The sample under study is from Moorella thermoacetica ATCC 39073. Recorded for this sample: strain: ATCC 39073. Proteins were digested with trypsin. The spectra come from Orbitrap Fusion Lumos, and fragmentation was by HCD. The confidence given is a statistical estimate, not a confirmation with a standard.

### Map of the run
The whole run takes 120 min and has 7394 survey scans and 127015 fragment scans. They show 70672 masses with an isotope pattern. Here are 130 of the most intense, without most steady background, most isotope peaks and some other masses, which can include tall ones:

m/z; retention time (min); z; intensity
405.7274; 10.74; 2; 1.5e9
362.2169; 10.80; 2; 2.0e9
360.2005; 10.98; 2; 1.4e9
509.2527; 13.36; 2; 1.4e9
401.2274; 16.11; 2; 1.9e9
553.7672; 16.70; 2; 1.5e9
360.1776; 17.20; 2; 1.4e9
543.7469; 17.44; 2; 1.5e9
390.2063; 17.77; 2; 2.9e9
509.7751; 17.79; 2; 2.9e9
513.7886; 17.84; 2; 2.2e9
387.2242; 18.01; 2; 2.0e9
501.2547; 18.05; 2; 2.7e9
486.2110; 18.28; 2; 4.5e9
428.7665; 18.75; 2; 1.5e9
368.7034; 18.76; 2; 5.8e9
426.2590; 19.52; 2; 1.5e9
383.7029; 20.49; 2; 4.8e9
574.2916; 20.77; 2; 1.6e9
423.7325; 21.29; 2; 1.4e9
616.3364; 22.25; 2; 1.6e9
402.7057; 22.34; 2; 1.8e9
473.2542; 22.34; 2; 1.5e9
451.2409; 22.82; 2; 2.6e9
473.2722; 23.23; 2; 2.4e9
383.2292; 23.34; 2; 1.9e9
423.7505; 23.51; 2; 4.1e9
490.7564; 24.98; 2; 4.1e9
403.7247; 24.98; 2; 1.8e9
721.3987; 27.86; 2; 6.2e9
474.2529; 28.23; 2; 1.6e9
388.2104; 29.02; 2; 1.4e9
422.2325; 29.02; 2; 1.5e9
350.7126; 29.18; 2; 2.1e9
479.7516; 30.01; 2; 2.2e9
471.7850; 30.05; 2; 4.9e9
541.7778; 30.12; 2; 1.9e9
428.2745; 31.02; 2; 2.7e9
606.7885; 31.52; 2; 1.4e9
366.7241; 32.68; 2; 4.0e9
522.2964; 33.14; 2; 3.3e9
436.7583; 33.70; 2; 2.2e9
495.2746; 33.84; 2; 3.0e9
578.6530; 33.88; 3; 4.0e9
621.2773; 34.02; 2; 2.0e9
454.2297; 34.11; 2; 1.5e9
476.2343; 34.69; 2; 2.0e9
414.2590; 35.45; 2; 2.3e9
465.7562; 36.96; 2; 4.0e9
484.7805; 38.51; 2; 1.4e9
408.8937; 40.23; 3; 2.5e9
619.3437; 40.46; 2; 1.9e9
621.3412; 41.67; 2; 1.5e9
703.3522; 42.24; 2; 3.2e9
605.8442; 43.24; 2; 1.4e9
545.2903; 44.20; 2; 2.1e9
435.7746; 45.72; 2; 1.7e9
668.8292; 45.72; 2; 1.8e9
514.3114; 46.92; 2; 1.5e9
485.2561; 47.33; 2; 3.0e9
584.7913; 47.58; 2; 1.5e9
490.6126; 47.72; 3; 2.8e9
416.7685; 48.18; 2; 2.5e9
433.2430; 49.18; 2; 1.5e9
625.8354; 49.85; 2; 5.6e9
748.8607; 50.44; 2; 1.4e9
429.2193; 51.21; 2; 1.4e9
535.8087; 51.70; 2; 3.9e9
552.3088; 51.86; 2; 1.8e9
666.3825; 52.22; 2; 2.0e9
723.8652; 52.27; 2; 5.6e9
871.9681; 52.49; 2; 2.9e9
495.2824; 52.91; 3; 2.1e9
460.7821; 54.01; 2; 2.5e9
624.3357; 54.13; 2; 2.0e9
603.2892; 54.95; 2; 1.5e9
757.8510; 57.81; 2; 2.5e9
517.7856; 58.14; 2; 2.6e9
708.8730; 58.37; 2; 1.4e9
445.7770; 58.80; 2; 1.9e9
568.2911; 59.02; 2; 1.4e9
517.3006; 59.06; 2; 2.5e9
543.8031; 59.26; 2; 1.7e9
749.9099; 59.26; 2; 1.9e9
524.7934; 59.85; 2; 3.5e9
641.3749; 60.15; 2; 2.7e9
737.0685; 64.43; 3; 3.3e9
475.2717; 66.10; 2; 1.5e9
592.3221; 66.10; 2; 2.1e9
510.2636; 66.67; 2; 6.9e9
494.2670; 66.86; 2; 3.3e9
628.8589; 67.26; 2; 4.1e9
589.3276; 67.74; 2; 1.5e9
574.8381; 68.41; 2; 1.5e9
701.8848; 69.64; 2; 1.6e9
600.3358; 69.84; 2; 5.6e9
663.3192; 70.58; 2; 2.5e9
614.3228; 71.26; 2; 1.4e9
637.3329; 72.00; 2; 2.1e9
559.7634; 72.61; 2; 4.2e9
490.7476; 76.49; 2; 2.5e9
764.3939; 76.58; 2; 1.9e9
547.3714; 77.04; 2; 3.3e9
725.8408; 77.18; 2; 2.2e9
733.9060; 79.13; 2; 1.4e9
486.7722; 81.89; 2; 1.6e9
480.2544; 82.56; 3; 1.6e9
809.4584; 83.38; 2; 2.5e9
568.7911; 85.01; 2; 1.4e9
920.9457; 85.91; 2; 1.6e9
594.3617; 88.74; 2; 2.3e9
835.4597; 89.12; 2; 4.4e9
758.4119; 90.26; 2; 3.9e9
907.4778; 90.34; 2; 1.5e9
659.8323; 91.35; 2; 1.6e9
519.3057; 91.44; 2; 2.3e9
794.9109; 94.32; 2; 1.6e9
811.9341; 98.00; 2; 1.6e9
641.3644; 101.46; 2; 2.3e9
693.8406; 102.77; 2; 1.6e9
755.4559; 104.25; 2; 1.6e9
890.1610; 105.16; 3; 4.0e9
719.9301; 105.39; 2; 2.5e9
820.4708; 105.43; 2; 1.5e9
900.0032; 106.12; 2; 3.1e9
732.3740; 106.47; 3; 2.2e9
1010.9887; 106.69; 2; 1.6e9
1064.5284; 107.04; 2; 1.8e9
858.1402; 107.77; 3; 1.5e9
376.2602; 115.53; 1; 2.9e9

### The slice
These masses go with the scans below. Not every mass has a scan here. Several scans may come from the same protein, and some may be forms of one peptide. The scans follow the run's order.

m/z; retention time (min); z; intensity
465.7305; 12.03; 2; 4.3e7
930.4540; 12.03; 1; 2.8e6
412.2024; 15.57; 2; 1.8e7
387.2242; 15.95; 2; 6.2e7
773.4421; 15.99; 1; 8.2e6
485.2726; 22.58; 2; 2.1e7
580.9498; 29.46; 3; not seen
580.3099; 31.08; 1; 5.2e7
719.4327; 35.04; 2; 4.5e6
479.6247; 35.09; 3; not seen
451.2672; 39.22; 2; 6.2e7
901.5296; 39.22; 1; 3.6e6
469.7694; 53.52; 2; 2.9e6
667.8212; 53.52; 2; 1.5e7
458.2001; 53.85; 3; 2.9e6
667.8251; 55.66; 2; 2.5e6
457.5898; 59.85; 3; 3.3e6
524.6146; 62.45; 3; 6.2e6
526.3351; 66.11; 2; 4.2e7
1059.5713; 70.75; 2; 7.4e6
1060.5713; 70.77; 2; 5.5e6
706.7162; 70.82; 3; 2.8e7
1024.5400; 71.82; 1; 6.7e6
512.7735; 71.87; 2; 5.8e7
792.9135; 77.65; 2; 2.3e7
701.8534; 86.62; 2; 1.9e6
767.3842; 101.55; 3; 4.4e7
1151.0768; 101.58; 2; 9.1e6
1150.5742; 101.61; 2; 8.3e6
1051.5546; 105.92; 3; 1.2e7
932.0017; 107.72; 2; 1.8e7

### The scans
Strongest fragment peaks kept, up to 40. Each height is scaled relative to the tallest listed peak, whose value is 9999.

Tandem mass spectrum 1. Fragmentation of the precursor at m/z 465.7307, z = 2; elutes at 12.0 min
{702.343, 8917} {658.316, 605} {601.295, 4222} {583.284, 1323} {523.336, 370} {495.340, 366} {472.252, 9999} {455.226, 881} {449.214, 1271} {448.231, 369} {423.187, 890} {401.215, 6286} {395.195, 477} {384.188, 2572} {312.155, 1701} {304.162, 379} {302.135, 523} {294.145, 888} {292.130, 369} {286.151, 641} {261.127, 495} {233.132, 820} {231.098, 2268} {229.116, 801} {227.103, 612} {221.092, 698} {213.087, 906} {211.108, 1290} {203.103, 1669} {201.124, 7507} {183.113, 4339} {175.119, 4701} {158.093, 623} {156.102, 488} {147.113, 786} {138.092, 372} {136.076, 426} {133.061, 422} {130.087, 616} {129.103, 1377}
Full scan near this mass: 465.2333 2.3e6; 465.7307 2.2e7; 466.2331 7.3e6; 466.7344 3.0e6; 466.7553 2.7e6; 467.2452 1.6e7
Putative IDs:
  EVTEAPER: 0.99
Labelled peaks: 175.12 y(1) | 304.16 y(2) | 401.22 y(3) | 472.25 y(4) | 601.30 y(5) | 702.34 y(6) | 229.12 b(2) | 158.09 y(1)-NH3 | 286.15 y(2)-H2O | 384.19 y(3)-NH3 | 455.23 y(4)-NH3 | 583.28 y(5)-H2O | 211.11 b(2)-H2O | 312.16 b(3)-H2O | 201.12 a(2) | 203.10 int. TE-CO | 213.09 int. TE-H2O | 227.10 int. PE | 231.10 int. TE | 302.14 int. TEA

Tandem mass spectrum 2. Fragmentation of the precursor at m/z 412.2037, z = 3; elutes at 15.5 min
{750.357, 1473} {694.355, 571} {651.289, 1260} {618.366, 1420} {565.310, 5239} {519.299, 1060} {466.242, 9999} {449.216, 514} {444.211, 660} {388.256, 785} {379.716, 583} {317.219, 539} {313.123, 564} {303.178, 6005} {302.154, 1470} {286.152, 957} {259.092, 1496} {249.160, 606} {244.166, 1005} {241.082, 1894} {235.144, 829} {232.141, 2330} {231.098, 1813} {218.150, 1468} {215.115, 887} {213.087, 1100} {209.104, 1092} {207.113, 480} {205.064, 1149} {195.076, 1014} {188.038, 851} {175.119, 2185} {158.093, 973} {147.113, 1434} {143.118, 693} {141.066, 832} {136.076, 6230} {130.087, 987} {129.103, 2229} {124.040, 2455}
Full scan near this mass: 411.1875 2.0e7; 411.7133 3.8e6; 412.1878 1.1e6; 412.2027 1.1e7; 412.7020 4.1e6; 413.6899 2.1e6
Putative IDs:
  YIAHVC[+57.0215]STAGR: 0.99
Labelled peaks: 175.12 y(1) | 232.14 y(2) | 303.18 y(3) | 651.29 y(6) | 750.36 y(7) | 444.21 y(8)²⁺ | 158.09 y(1)-NH3 | 215.12 y(2)-NH3 | 286.15 y(3)-NH3 | 249.16 a(2) | 136.08 immonium Y
Likely also present: GM[+15.9949]VMAVAK/2 at m/z 411.71, with 147.11 y(1) | 205.06 b(2) | 218.15 y(2) | 317.22 y(3) | 388.26 y(4) | 519.30 y(5) | 618.37 y(6)

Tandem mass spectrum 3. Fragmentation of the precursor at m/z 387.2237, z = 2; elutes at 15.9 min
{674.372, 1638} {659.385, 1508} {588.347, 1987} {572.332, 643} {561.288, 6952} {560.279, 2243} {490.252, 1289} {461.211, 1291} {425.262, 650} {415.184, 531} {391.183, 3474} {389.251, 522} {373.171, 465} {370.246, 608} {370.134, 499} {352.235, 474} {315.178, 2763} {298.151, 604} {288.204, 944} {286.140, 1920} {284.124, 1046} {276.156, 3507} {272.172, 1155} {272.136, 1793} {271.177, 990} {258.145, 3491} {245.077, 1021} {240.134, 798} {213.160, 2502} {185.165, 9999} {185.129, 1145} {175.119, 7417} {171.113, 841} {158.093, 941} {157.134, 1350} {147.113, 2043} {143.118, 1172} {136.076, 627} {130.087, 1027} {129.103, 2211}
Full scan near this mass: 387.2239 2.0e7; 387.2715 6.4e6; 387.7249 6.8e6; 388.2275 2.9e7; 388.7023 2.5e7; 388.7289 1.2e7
Putative IDs:
  VIAVDEK: 0.99
Labelled peaks: 147.11 y(1) | 276.16 y(2) | 391.18 y(3) | 490.25 y(4) | 561.29 y(5) | 674.37 y(6) | 213.16 b(2) | 129.10 y(1)-H2O | 130.09 y(1)-NH3 | 258.15 y(2)-H2O | 373.17 y(3)-H2O | 185.17 a(2) | 143.12 int. AV-CO | 157.13 int. IA-CO | 171.11 int. AV | 185.13 int. IA | 245.08 int. DE | 286.14 int. AVD | 415.18 int. AVDE

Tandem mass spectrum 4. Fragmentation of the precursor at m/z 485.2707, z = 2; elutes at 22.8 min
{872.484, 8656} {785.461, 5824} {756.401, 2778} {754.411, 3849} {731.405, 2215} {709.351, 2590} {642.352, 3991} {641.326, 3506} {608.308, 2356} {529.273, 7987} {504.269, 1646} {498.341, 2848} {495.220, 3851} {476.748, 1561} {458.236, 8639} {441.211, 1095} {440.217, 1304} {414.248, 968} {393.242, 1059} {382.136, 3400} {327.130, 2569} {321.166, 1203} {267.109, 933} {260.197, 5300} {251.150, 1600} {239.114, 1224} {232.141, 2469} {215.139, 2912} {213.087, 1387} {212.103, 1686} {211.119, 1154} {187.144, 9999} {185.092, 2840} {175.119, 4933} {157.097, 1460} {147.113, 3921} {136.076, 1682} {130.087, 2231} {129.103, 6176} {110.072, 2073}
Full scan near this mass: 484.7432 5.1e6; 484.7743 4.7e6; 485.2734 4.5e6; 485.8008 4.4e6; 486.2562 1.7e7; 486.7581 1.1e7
Putative IDs:
  PSGTEPIIR: 0.50
  PSGTEPLLR: 0.50
Labelled peaks, assuming the first: 175.12 y(1) | 498.34 y(4) | 872.48 y(8) | 185.09 b(2) | 157.10 a(2)

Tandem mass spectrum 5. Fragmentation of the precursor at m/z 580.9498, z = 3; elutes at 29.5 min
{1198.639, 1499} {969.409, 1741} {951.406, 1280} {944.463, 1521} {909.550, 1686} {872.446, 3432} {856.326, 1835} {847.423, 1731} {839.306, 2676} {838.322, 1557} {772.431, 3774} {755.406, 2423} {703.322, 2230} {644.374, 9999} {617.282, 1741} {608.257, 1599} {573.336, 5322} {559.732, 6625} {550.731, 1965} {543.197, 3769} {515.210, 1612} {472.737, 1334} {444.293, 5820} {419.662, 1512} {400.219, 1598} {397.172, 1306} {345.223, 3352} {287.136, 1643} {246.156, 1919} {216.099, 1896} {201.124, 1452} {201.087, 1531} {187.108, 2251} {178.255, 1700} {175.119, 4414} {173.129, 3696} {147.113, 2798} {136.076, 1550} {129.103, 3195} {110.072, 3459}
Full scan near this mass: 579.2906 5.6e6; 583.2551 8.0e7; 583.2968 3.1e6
Putative IDs:
  C[+57.0215]GSTHPESLQAEVVAR: 0.99
Labelled peaks: 175.12 y(1) | 246.16 y(2) | 345.22 y(3) | 444.29 y(4) | 573.34 y(5) | 644.37 y(6) | 772.43 y(7) | 1198.64 y(11) | 543.20 b(5) | 856.33 b(8) | 969.41 b(9) | 755.41 y(7)-NH3 | 838.32 b(8)-H2O | 419.66 b(8)-H2O²⁺ | 951.41 b(9)-H2O | 173.13 int. SL-CO | 201.09 int. AE | 201.12 int. SL | 400.22 int. SLQA | 110.07 immonium H

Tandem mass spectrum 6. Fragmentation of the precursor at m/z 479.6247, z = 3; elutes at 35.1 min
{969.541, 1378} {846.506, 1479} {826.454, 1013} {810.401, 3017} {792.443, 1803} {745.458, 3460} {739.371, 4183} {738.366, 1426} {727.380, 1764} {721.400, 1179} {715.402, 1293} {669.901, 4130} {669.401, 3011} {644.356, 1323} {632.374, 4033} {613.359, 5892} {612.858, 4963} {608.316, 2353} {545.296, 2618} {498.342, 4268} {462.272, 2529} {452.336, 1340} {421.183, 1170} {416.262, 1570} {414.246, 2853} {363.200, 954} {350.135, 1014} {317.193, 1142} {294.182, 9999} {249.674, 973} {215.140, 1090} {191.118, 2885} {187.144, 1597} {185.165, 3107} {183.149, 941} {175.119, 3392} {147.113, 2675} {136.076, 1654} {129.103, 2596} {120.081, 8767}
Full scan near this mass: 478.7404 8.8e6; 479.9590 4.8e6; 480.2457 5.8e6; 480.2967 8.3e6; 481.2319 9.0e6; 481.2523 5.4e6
Putative IDs:
  VLVRPSGTEPIIR: 0.90
Labelled peaks: 175.12 y(1) | 498.34 y(4) | 249.67 y(4)²⁺ | 969.54 y(9) | 612.86 y(11)²⁺ | 669.40 y(12)²⁺ | 185.17 a(2) | 613.36 y(11)²⁺ isotope | 669.90 y(12)²⁺ isotope
Likely also present: RPAPGELAVMPAAR/3 at m/z 479.27, with 317.19 y(3) | 414.25 y(4) | 608.32 b(6) | 644.36 y(6) | 721.40 b(7) | 792.44 b(8)

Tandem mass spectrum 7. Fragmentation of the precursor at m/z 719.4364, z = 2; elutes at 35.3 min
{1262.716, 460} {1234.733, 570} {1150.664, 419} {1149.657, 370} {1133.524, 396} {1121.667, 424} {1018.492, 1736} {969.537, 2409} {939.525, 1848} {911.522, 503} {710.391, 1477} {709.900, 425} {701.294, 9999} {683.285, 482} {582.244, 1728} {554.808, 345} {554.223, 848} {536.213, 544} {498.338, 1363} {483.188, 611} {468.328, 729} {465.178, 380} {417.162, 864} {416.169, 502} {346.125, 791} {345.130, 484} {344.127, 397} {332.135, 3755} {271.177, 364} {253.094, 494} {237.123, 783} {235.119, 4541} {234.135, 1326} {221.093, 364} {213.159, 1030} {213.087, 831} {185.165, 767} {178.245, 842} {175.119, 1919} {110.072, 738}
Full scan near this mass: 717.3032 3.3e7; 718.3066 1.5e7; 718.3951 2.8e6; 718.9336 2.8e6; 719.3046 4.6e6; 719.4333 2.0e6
Putative IDs:
  VLVRPSGTEPIIR selected as M+1: 0.85
  something unlisted: 0.15
Labelled peaks: 175.12 y(1) | 498.34 y(4) | 969.54 y(9) | 213.16 b(2) | 468.33 b(4) | 939.53 b(9) | 1149.66 b(11) | 271.18 y(2)-NH3 | 554.81 y(10)-NH3²⁺ | 185.17 a(2) | 1121.67 a(11) | 1150.66 b(11) isotope

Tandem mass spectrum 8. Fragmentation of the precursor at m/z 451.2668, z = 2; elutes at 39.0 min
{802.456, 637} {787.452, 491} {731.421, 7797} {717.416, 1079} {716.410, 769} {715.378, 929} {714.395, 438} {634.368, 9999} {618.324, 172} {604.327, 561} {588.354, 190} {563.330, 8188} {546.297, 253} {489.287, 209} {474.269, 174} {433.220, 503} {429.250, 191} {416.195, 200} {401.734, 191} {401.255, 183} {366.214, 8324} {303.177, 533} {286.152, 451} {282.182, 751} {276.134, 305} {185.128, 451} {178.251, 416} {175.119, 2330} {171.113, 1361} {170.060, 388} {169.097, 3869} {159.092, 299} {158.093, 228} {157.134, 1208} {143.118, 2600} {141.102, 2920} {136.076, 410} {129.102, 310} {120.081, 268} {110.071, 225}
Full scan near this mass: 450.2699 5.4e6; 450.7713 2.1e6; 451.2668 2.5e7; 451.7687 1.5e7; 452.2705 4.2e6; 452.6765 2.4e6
Putative IDs:
  VAPAIFQR: 0.99
Labelled peaks: 175.12 y(1) | 303.18 y(2) | 563.33 y(4) | 634.37 y(5) | 731.42 y(6) | 366.21 y(6)²⁺ | 802.46 y(7) | 401.73 y(7)²⁺ | 171.11 b(2) | 158.09 y(1)-NH3 | 286.15 y(2)-NH3 | 433.22 y(3)-NH3 | 714.40 y(6)-NH3 | 143.12 a(2) | 141.10 int. AP-CO | 157.13 int. AI-CO | 169.10 int. AP | 185.13 int. AI | 276.13 int. FQ | 282.18 int. PAI | 429.25 int. PAIF | 120.08 immonium F

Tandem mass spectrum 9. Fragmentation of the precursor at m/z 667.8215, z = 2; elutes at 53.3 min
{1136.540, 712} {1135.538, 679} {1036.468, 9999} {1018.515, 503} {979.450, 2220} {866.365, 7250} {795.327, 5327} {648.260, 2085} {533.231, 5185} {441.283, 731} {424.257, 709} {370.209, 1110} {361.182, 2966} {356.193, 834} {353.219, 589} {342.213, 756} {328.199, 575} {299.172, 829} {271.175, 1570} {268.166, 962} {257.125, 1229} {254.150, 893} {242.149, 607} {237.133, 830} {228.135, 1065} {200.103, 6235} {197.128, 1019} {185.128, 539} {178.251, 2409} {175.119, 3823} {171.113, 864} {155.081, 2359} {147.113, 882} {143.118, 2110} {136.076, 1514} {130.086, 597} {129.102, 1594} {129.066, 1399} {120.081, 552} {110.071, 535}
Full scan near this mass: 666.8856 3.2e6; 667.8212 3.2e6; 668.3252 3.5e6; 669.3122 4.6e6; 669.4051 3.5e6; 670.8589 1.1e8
Putative IDs:
  GAAVGLAFDGDADR: 0.99
Labelled peaks: 175.12 y(1) | 361.18 y(3) | 533.23 y(5) | 648.26 y(6) | 795.33 y(7) | 866.37 y(8) | 979.45 y(9) | 1036.47 y(10) | 1135.54 y(11) | 129.07 b(2) | 200.10 b(3) | 299.17 b(4) | 356.19 b(5) | 271.18 a(4) | 328.20 a(5) | 143.12 int. AV-CO | 171.11 int. AV | 185.13 int. LA | 228.14 int. AVG | 242.15 int. AAV | 120.08 immonium F | 1136.54 y(11) isotope

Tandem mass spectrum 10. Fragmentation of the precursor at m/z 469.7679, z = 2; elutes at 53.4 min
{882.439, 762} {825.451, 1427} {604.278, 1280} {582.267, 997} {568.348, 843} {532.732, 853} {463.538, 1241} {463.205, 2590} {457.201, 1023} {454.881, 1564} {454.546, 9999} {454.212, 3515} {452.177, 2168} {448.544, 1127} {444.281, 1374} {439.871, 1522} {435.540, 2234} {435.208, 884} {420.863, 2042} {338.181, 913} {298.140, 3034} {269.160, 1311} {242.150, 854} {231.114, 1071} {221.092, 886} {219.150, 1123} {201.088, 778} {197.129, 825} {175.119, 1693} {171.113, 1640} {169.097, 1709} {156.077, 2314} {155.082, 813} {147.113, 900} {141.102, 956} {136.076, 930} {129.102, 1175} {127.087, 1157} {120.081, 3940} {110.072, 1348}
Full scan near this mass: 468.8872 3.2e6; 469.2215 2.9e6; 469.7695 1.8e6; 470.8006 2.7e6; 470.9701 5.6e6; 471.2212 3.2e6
Putative IDs:
  LGAEVSLLH: 0.90
Labelled peaks: 156.08 y(1) | 269.16 y(2) | 568.35 y(5) | 825.45 y(8) | 171.11 b(2) | 242.15 b(3) | 110.07 immonium H

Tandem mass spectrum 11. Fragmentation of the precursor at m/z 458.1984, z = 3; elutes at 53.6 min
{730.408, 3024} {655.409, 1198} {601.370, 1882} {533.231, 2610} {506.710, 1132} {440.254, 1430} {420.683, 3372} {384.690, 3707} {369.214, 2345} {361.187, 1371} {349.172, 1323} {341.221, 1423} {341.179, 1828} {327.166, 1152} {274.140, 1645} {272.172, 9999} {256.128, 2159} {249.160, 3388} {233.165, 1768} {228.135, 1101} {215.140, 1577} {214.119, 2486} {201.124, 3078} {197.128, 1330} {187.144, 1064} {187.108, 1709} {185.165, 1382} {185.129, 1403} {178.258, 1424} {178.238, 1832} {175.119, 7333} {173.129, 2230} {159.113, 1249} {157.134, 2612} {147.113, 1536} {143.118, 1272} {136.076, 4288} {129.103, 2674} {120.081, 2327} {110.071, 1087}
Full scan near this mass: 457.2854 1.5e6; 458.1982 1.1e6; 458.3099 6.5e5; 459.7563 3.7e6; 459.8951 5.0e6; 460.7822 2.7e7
Putative IDs:
  GAAVGLAFDGDADR with a calcium ion in place of two protons (+37.947 Da); the site is not settled: 0.40
  something unlisted: 0.60
Labelled peaks: 175.12 y(1) | 361.19 y(3) | 533.23 y(5) | 120.08 immonium F

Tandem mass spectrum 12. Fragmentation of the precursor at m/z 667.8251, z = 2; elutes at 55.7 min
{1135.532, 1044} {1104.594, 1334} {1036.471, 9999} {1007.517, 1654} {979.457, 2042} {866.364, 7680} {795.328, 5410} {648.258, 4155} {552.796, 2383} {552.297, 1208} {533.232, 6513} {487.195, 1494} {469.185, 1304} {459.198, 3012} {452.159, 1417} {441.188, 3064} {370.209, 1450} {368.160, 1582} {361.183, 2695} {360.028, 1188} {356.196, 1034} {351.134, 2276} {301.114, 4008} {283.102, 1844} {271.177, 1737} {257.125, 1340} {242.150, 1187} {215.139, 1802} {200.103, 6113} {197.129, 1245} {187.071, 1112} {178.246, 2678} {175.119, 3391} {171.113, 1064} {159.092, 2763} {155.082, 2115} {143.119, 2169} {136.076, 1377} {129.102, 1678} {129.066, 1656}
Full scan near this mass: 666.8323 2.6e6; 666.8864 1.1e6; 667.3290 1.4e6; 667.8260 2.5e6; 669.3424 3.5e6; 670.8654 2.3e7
The same precursor as scan 9, but 2 min later. Recurring here: scan 9's y(3), y(5), y(6), y(7), y(8), y(9), y(10) and y(11).
Putative IDs:
  GAAVGLAFDGDADR: 0.90
Labelled peaks: 175.12 y(1) | 361.18 y(3) | 533.23 y(5) | 648.26 y(6) | 795.33 y(7) | 866.36 y(8) | 979.46 y(9) | 1036.47 y(10) | 1135.53 y(11) | 129.07 b(2) | 200.10 b(3) | 356.20 b(5) | 143.12 int. AV-CO | 171.11 int. AV | 187.07 int. DA | 242.15 int. AAV

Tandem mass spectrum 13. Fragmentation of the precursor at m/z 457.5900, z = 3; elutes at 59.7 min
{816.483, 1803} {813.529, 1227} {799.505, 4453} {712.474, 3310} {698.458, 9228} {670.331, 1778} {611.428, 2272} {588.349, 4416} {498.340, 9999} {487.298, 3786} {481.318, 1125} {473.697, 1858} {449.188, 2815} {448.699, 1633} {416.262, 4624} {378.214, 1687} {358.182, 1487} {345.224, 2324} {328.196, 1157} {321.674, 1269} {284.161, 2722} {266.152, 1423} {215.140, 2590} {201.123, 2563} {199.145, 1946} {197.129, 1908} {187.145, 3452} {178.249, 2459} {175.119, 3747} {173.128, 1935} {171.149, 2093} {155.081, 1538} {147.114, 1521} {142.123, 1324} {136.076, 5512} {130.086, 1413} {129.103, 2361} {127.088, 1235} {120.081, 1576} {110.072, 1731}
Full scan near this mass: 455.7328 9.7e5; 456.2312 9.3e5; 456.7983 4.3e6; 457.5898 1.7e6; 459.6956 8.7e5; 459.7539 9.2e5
Putative IDs:
  YGLHQALTAAGLR: 0.99
Labelled peaks: 175.12 y(1) | 345.22 y(3) | 416.26 y(4) | 487.30 y(5) | 588.35 y(6) | 670.33 b(6) | 328.20 y(3)-NH3 | 110.07 immonium H | 136.08 immonium Y

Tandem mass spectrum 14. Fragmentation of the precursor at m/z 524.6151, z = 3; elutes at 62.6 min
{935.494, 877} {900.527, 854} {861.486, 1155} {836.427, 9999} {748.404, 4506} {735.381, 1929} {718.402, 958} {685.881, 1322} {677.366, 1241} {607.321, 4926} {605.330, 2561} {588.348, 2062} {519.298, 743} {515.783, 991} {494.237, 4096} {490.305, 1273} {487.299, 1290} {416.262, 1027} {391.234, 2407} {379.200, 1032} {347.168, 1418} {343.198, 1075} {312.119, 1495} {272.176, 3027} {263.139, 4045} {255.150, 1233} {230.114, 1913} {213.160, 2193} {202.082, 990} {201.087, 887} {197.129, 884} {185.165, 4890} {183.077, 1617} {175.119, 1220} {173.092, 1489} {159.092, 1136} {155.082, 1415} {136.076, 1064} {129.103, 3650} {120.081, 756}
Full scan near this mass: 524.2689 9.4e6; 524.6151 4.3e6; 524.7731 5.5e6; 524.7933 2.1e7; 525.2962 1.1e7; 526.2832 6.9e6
Against scan 13, the neutral mass is about 201.08 Da heavier. Shared peaks include scan 13's y(1), y(4), y(5) and y(6).
Putative IDs:
  SNYGLHQALTAAGLR: 0.90
Labelled peaks: 175.12 y(1) | 416.26 y(4) | 487.30 y(5) | 588.35 y(6) | 900.53 y(9) | 519.30 y(10)²⁺ | 685.88 y(13)²⁺ | 202.08 b(2) | 677.37 y(13)-NH3²⁺ | 136.08 immonium Y

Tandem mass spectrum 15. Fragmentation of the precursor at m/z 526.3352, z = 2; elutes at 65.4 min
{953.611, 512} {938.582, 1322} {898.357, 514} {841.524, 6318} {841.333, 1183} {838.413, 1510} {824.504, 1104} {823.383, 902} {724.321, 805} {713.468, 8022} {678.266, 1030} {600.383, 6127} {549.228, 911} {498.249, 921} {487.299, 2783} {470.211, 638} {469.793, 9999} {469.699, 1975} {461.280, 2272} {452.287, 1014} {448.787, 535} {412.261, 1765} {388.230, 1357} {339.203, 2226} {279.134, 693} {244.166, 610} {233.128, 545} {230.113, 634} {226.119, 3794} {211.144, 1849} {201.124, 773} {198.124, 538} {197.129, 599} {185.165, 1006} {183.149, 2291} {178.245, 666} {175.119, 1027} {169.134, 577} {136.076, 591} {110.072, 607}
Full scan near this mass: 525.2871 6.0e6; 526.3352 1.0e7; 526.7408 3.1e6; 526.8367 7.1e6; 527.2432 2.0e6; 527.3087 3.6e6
Putative IDs:
  LPQILVNVR: 0.99
Labelled peaks: 175.12 y(1) | 388.23 y(3) | 487.30 y(4) | 600.38 y(5) | 713.47 y(6) | 841.52 y(7) | 938.58 y(8) | 469.79 y(8)²⁺ | 211.14 b(2) | 339.20 b(3) | 452.29 b(4) | 824.50 y(7)-NH3 | 461.28 y(8)-NH3²⁺ | 183.15 a(2) | 198.12 int. PQ-CO | 226.12 int. PQ

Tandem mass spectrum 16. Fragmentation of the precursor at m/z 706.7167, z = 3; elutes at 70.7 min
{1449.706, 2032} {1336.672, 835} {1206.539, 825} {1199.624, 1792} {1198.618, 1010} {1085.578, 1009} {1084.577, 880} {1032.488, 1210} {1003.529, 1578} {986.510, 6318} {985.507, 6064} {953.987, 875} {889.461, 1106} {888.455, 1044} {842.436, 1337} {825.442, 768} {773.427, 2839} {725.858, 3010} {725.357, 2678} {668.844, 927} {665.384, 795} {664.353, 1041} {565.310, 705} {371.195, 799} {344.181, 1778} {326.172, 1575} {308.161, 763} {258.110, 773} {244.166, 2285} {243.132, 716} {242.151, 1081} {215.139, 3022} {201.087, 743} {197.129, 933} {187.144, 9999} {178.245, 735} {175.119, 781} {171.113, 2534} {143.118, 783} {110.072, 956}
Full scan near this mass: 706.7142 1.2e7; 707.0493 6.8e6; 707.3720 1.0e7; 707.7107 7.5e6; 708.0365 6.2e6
Putative IDs:
  LGAEVSLLHNVPDGTNINVR: 0.90
Labelled peaks: 175.12 y(1) | 773.43 y(7) | 888.46 y(8) | 985.51 y(9) | 1084.58 y(10) | 1198.62 y(11) | 171.11 b(2) | 242.15 b(3) | 371.20 b(4) | 664.35 b(13)-H2O²⁺ | 143.12 a(2) | 258.11 int. GAE | 110.07 immonium H | 889.46 y(8) isotope | 986.51 y(9) isotope | 1085.58 y(10) isotope

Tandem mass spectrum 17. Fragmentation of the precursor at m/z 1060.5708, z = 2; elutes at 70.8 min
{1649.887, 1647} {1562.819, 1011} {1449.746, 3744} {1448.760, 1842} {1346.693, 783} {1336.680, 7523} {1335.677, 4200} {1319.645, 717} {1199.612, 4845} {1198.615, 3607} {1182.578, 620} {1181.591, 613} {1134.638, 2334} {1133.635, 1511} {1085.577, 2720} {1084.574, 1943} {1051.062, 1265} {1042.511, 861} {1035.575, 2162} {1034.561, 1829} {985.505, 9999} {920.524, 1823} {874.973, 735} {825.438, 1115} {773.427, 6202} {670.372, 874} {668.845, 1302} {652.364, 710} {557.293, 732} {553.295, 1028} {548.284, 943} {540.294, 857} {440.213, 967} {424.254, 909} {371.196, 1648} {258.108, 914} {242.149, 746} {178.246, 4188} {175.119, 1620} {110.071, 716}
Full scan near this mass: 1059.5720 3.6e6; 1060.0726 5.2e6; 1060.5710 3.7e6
Putative IDs:
  LGAEVSLLHNVPDGTNINVR selected as M+2: 0.98
Labelled peaks: 175.12 y(1) | 773.43 y(7) | 985.51 y(9) | 1084.57 y(10) | 1198.62 y(11) | 1335.68 y(12) | 1448.76 y(13) | 242.15 b(3) | 371.20 b(4) | 557.29 b(6) | 670.37 b(7) | 920.52 b(9) | 1034.56 b(10) | 1133.64 b(11) | 1181.59 y(11)-NH3 | 652.36 b(7)-H2O | 1051.06 p-NH3²⁺ | 258.11 int. GAE | 110.07 immonium H | 1085.58 y(10) isotope | 1134.64 b(11) isotope | 1199.61 y(11) isotope | 1336.68 y(12) isotope

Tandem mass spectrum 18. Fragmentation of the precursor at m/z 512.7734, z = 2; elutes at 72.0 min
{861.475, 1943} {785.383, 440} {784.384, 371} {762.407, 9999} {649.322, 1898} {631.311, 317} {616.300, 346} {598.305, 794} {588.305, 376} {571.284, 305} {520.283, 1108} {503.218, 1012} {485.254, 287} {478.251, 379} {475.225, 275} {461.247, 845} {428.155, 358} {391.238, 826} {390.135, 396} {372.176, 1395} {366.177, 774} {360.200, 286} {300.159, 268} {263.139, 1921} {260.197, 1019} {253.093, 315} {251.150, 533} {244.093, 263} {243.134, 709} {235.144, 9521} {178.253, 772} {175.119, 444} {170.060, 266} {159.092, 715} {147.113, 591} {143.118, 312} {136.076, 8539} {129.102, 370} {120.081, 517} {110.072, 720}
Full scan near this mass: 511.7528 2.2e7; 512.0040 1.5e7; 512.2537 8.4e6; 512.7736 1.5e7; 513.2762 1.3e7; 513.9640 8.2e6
Putative IDs:
  YVLEEMLK: 0.99
Labelled peaks: 147.11 y(1) | 260.20 y(2) | 391.24 y(3) | 520.28 y(4) | 649.32 y(5) | 762.41 y(6) | 861.48 y(7) | 263.14 b(2) | 129.10 y(1)-H2O | 631.31 y(5)-H2O | 616.30 b(5)-H2O | 235.14 a(2) | 243.13 int. LE | 372.18 int. LEE | 390.14 int. EEM | 503.22 int. LEEM | 136.08 immonium Y

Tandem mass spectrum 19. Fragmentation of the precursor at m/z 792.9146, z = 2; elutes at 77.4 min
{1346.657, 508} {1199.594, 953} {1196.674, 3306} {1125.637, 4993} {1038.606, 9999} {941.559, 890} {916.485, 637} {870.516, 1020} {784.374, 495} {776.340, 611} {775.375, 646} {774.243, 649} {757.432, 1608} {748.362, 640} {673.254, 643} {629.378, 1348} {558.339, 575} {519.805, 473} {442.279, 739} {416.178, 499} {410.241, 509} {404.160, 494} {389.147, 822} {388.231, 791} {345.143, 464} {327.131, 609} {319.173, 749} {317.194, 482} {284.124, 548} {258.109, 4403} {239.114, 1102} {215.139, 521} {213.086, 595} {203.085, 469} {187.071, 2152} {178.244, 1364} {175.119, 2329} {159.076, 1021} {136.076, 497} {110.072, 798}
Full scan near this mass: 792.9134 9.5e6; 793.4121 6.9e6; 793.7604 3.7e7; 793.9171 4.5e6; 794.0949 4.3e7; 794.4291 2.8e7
Putative IDs:
  DAAMASPALQAAVAAAR: 0.99
Labelled peaks: 175.12 y(1) | 317.19 y(3) | 388.23 y(4) | 558.34 y(6) | 629.38 y(7) | 757.43 y(8) | 870.52 y(9) | 941.56 y(10) | 1038.61 y(11) | 519.81 y(11)²⁺ | 1125.64 y(12) | 1196.67 y(13) | 187.07 b(2) | 258.11 b(3) | 389.15 b(4) | 159.08 a(2) | 203.09 int. AM | 410.24 int. PALQ

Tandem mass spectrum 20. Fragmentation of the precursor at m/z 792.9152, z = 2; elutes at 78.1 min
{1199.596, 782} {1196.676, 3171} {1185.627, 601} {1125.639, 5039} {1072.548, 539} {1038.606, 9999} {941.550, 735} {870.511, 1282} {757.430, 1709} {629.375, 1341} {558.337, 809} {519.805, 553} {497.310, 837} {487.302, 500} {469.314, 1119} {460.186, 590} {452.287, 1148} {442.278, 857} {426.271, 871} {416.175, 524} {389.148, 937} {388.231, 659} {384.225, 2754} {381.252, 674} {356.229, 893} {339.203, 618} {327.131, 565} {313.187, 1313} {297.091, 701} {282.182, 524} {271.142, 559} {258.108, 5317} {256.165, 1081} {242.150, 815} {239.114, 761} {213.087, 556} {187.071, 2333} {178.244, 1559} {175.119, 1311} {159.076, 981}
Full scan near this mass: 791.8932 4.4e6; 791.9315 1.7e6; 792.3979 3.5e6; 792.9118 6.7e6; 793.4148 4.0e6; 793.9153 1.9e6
Same precursor as scan 19. The peaks in common include scan 19's y(7), y(8), y(9), y(10), y(11), y(11)²⁺, y(12) and y(13).
Putative IDs:
  DAAMASPALQAAVAAAR: 0.99
Labelled peaks: 175.12 y(1) | 388.23 y(4) | 487.30 y(5) | 558.34 y(6) | 629.38 y(7) | 757.43 y(8) | 870.51 y(9) | 941.55 y(10) | 1038.61 y(11) | 519.81 y(11)²⁺ | 1125.64 y(12) | 1196.68 y(13) | 187.07 b(2) | 258.11 b(3) | 389.15 b(4) | 460.19 b(5) | 159.08 a(2) | 242.15 int. LQ | 271.14 int. QAA | 282.18 int. PAL | 313.19 int. ALQ | 384.23 int. ALQA

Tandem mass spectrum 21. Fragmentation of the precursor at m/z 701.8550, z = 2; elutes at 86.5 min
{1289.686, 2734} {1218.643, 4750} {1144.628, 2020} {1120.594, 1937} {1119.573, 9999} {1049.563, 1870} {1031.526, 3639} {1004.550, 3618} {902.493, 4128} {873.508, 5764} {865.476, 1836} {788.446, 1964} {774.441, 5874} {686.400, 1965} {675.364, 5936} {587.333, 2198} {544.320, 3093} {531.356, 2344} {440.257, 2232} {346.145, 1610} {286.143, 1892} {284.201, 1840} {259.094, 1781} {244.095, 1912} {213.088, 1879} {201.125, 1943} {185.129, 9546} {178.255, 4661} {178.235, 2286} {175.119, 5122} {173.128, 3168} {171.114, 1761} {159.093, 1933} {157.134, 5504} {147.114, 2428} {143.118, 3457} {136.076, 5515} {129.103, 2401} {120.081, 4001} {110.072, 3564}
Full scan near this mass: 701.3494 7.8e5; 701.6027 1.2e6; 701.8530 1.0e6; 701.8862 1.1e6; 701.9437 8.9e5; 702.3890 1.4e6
Putative IDs:
  EELENIMAGLQR: 0.99
Labelled peaks: 175.12 y(1) | 544.32 y(5) | 675.36 y(6) | 788.45 y(7) | 902.49 y(8) | 1031.53 y(9) | 1144.63 y(10) | 259.09 b(2)
Likely also present: IAVDMVNEGLITK/2 at m/z 701.89, with 147.11 y(1) | 185.13 b(2) | 774.44 y(7) | 873.51 y(8) | 1004.55 y(9) | 1119.57 y(10) | 1218.64 y(11) | 1289.69 y(12)

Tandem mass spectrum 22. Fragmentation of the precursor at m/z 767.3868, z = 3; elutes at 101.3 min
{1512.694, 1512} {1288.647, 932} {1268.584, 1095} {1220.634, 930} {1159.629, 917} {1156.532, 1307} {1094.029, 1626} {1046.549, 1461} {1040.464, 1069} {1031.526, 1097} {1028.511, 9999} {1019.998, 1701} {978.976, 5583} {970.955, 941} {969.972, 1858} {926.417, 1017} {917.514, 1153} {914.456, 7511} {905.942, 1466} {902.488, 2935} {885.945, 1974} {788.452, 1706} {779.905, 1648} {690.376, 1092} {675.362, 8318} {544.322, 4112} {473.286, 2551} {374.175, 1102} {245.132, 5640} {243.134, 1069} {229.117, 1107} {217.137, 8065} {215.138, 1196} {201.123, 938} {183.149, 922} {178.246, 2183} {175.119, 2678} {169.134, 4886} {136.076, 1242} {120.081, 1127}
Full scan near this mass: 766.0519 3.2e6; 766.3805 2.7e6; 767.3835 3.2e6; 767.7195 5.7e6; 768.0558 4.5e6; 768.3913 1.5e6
Against scan 21, this peptide measures about 897.44 Da heavier. Recurring here: that scan's y(1), y(5), y(6), y(7), y(8) and y(9). Moved by the same mass: scan 21's b(2) to 1156.53 (b(10) here).
Putative IDs:
  LMVEGPDREELENIMAGLQR: 0.99
Labelled peaks: 175.12 y(1) | 473.29 y(4) | 544.32 y(5) | 675.36 y(6) | 788.45 y(7) | 902.49 y(8) | 1031.53 y(9) | 779.91 y(13)²⁺ | 885.95 y(15)²⁺ | 914.46 y(16)²⁺ | 978.98 y(17)²⁺ | 1028.51 y(18)²⁺ | 1094.03 y(19)²⁺ | 245.13 b(2) | 1156.53 b(10) | 1512.69 b(13) | 905.94 y(16)-NH3²⁺ | 969.97 y(17)-H2O²⁺ | 1020.00 y(18)-NH3²⁺ | 217.14 a(2) | 201.12 int. VE-CO | 215.14 int. EL-CO | 229.12 int. VE | 243.13 int. EL

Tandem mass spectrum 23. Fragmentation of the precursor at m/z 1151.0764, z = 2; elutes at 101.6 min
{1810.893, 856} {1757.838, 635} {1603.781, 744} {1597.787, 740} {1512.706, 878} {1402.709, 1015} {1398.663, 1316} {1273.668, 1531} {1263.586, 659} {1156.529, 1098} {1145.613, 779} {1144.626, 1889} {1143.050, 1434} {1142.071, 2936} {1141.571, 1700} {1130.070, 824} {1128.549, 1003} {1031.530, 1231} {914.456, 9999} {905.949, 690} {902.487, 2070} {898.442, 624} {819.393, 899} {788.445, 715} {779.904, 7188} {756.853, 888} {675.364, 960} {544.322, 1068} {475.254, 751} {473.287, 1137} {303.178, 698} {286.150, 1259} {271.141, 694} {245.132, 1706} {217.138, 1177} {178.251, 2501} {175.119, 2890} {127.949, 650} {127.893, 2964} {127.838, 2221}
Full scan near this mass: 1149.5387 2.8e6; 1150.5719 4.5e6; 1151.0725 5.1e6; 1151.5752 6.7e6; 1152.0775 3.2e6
Putative IDs:
  LMVEGPDREELENIMAGLQR selected as M+1: 0.99
Labelled peaks: 175.12 y(1) | 303.18 y(2) | 473.29 y(4) | 544.32 y(5) | 675.36 y(6) | 788.45 y(7) | 902.49 y(8) | 1031.53 y(9) | 1144.63 y(10) | 1273.67 y(11) | 1402.71 y(12) | 779.90 y(13)²⁺ | 914.46 y(16)²⁺ | 245.13 b(2) | 898.44 b(8) | 1156.53 b(10) | 1398.66 b(12) | 1512.71 b(13) | 756.85 b(13)²⁺ | 286.15 y(2)-NH3 | 1810.89 y(16)-NH3 | 905.95 y(16)-NH3²⁺ | 217.14 a(2) | 1141.57 p-H2O²⁺ | 1142.07 p-NH3²⁺

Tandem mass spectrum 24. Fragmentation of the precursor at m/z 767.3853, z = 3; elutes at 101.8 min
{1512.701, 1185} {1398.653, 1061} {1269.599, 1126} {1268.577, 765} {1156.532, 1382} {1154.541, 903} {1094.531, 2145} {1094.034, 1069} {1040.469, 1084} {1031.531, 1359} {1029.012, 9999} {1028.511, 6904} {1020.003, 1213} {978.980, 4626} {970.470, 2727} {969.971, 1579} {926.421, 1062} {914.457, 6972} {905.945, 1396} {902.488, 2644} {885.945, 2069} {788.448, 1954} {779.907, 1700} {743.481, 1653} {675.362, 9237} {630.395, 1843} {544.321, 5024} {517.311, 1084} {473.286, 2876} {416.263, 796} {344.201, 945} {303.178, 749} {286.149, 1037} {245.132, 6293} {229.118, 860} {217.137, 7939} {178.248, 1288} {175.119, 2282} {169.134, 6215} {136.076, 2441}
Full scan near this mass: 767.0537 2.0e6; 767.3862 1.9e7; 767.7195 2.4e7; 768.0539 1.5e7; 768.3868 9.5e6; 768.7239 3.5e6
The same precursor as scan 22 and at about the same time. The peaks in common include scan 22's y(8), y(9), y(13)²⁺, y(15)²⁺, y(16)²⁺, y(17)²⁺, y(18)²⁺ and y(19)²⁺.
Putative IDs:
  LMVEGPDREELENIMAGLQR: 0.99
Labelled peaks: 175.12 y(1) | 303.18 y(2) | 416.26 y(3) | 473.29 y(4) | 544.32 y(5) | 675.36 y(6) | 788.45 y(7) | 902.49 y(8) | 1031.53 y(9) | 779.91 y(13)²⁺ | 885.95 y(15)²⁺ | 914.46 y(16)²⁺ | 978.98 y(17)²⁺ | 1028.51 y(18)²⁺ | 1094.03 y(19)²⁺ | 245.13 b(2) | 344.20 b(3) | 1156.53 b(10) | 1398.65 b(12) | 1512.70 b(13) | 286.15 y(2)-NH3 | 905.95 y(16)-NH3²⁺ | 969.97 y(17)-H2O²⁺ | 970.47 y(17)-NH3²⁺ | 1020.00 y(18)-NH3²⁺ | 217.14 a(2) | 229.12 int. VE | 1029.01 y(18)²⁺ isotope | 1094.53 y(19)²⁺ isotope

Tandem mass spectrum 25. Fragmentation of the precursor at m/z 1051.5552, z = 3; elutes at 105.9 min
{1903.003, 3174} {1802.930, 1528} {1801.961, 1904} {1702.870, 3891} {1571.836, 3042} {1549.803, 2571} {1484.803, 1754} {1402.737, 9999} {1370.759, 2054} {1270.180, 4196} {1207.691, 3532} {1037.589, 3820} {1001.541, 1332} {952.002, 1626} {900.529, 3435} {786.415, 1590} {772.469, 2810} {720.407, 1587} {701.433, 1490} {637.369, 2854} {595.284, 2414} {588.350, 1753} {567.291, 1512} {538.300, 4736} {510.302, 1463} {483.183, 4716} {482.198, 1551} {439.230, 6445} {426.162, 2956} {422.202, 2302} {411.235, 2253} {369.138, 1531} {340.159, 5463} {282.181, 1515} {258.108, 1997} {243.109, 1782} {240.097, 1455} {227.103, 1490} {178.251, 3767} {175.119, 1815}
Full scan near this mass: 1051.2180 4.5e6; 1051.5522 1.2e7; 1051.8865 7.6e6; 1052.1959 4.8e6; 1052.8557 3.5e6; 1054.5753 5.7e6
Putative IDs:
  QEQGGLPGGQVVVTVMSNYGLHQALTAAGLR selected as M+1: 0.99
Labelled peaks: 175.12 y(1) | 588.35 y(6) | 701.43 y(7) | 772.47 y(8) | 900.53 y(9) | 1037.59 y(10) | 1207.69 y(12) | 1370.76 y(13) | 1484.80 y(14) | 1571.84 y(15) | 786.42 y(15)²⁺ | 1702.87 y(16) | 1801.96 y(17) | 1903.00 y(18) | 952.00 y(18)²⁺ | 1001.54 y(19)²⁺ | 1270.18 y(25)²⁺ | 258.11 b(2) | 240.10 b(2)-H2O | 369.14 b(3)-NH3 | 426.16 b(4)-NH3 | 482.20 b(5)-H2O | 483.18 b(5)-NH3 | 595.28 b(6)-H2O | 243.11 int. QGG | 439.23 int. PGGQV | 538.30 int. PGGQVV

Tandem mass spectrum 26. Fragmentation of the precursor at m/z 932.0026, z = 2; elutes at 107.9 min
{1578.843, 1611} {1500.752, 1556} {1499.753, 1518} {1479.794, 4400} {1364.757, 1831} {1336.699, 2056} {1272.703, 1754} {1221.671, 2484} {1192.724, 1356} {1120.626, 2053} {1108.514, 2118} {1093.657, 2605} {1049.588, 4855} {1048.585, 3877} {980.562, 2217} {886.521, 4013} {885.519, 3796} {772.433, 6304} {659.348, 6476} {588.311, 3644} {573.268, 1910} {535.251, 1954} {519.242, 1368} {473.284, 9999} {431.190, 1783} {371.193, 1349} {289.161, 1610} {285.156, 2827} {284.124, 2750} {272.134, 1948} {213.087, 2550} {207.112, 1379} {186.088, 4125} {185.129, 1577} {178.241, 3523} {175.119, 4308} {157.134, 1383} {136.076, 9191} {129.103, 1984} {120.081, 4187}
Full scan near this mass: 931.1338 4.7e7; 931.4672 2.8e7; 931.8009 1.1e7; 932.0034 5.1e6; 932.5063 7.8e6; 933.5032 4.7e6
Putative IDs:
  GQVVDGDVIMTILALYR: 0.99
Labelled peaks: 175.12 y(1) | 980.56 y(8) | 1093.66 y(9) | 1192.72 y(10) | 1364.76 y(12) | 1479.79 y(13) | 1578.84 y(14) | 186.09 b(2) | 285.16 b(3) | 371.19 int. VVDG | 136.08 immonium Y
Likely also present: YNKEPDAFAALAYDTAYLLADAINR/3 at m/z 930.47, with 289.16 y(2) | 473.28 y(4) | 535.25 b(4) | 588.31 y(5) | 659.35 y(6) | 772.43 y(7) | 885.52 y(8) | 1048.59 y(9)

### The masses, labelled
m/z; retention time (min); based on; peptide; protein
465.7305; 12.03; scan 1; EVTEAPER; glmM
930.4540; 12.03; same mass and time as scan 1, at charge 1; EVTEAPER; glmM
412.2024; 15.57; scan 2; YIAHVC[+57.0215]STAGR; glmM
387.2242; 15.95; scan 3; VIAVDEK; glmM
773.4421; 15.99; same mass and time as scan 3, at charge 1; VIAVDEK; glmM
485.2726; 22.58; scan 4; PSGTEPIIR (I or L uncertain); glmM
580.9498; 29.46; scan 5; C[+57.0215]GSTHPESLQAEVVAR; glmM
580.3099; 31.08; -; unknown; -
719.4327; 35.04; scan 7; VLVRPSGTEPIIR selected as M+1; glmM
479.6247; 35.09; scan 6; VLVRPSGTEPIIR; glmM
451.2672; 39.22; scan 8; VAPAIFQR; glmM
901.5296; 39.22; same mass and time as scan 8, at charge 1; VAPAIFQR; glmM
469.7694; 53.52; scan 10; LGAEVSLLH; glmM
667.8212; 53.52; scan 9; GAAVGLAFDGDADR; glmM
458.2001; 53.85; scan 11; GAAVGLAFDGDADR, carrying a calcium ion in place of two protons (+37.947 Da) at an undetermined site (only a guess); glmM, if the peptide is right
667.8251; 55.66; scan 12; GAAVGLAFDGDADR; glmM
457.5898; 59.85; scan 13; YGLHQALTAAGLR; glmM
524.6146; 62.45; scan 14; SNYGLHQALTAAGLR; glmM
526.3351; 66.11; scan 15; LPQILVNVR; glmM
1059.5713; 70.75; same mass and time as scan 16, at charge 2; LGAEVSLLHNVPDGTNINVR; glmM
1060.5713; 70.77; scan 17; LGAEVSLLHNVPDGTNINVR selected as M+2; glmM
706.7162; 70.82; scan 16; LGAEVSLLHNVPDGTNINVR; glmM
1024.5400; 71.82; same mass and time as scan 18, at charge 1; YVLEEMLK; glmM
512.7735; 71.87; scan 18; YVLEEMLK; glmM
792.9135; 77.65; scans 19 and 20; DAAMASPALQAAVAAAR; glmM
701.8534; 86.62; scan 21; EELENIMAGLQR; glmM
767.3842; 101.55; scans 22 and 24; LMVEGPDREELENIMAGLQR; glmM
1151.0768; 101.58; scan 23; LMVEGPDREELENIMAGLQR selected as M+1; glmM
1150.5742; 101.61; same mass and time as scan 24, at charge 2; LMVEGPDREELENIMAGLQR; glmM
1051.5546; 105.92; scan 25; QEQGGLPGGQVVVTVMSNYGLHQALTAAGLR selected as M+1; glmM
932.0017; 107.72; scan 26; GQVVDGDVIMTILALYR; glmM

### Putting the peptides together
- Scans 1, 2, 3, 4, 5, 6, 7, 8, 9, 10, 12, 13, 14, 15, 16, 17, 18, 19, 20, 21, 22, 23, 24, 25 and 26: 19 peptides of Phosphoglucosamine mutase (glmM, Q2RGA6). These scans cover residues 151-169, 188-300, 310-317, 369-377, 382-398 and 407-439 of its 444 residues. Scan 11 may belong here too.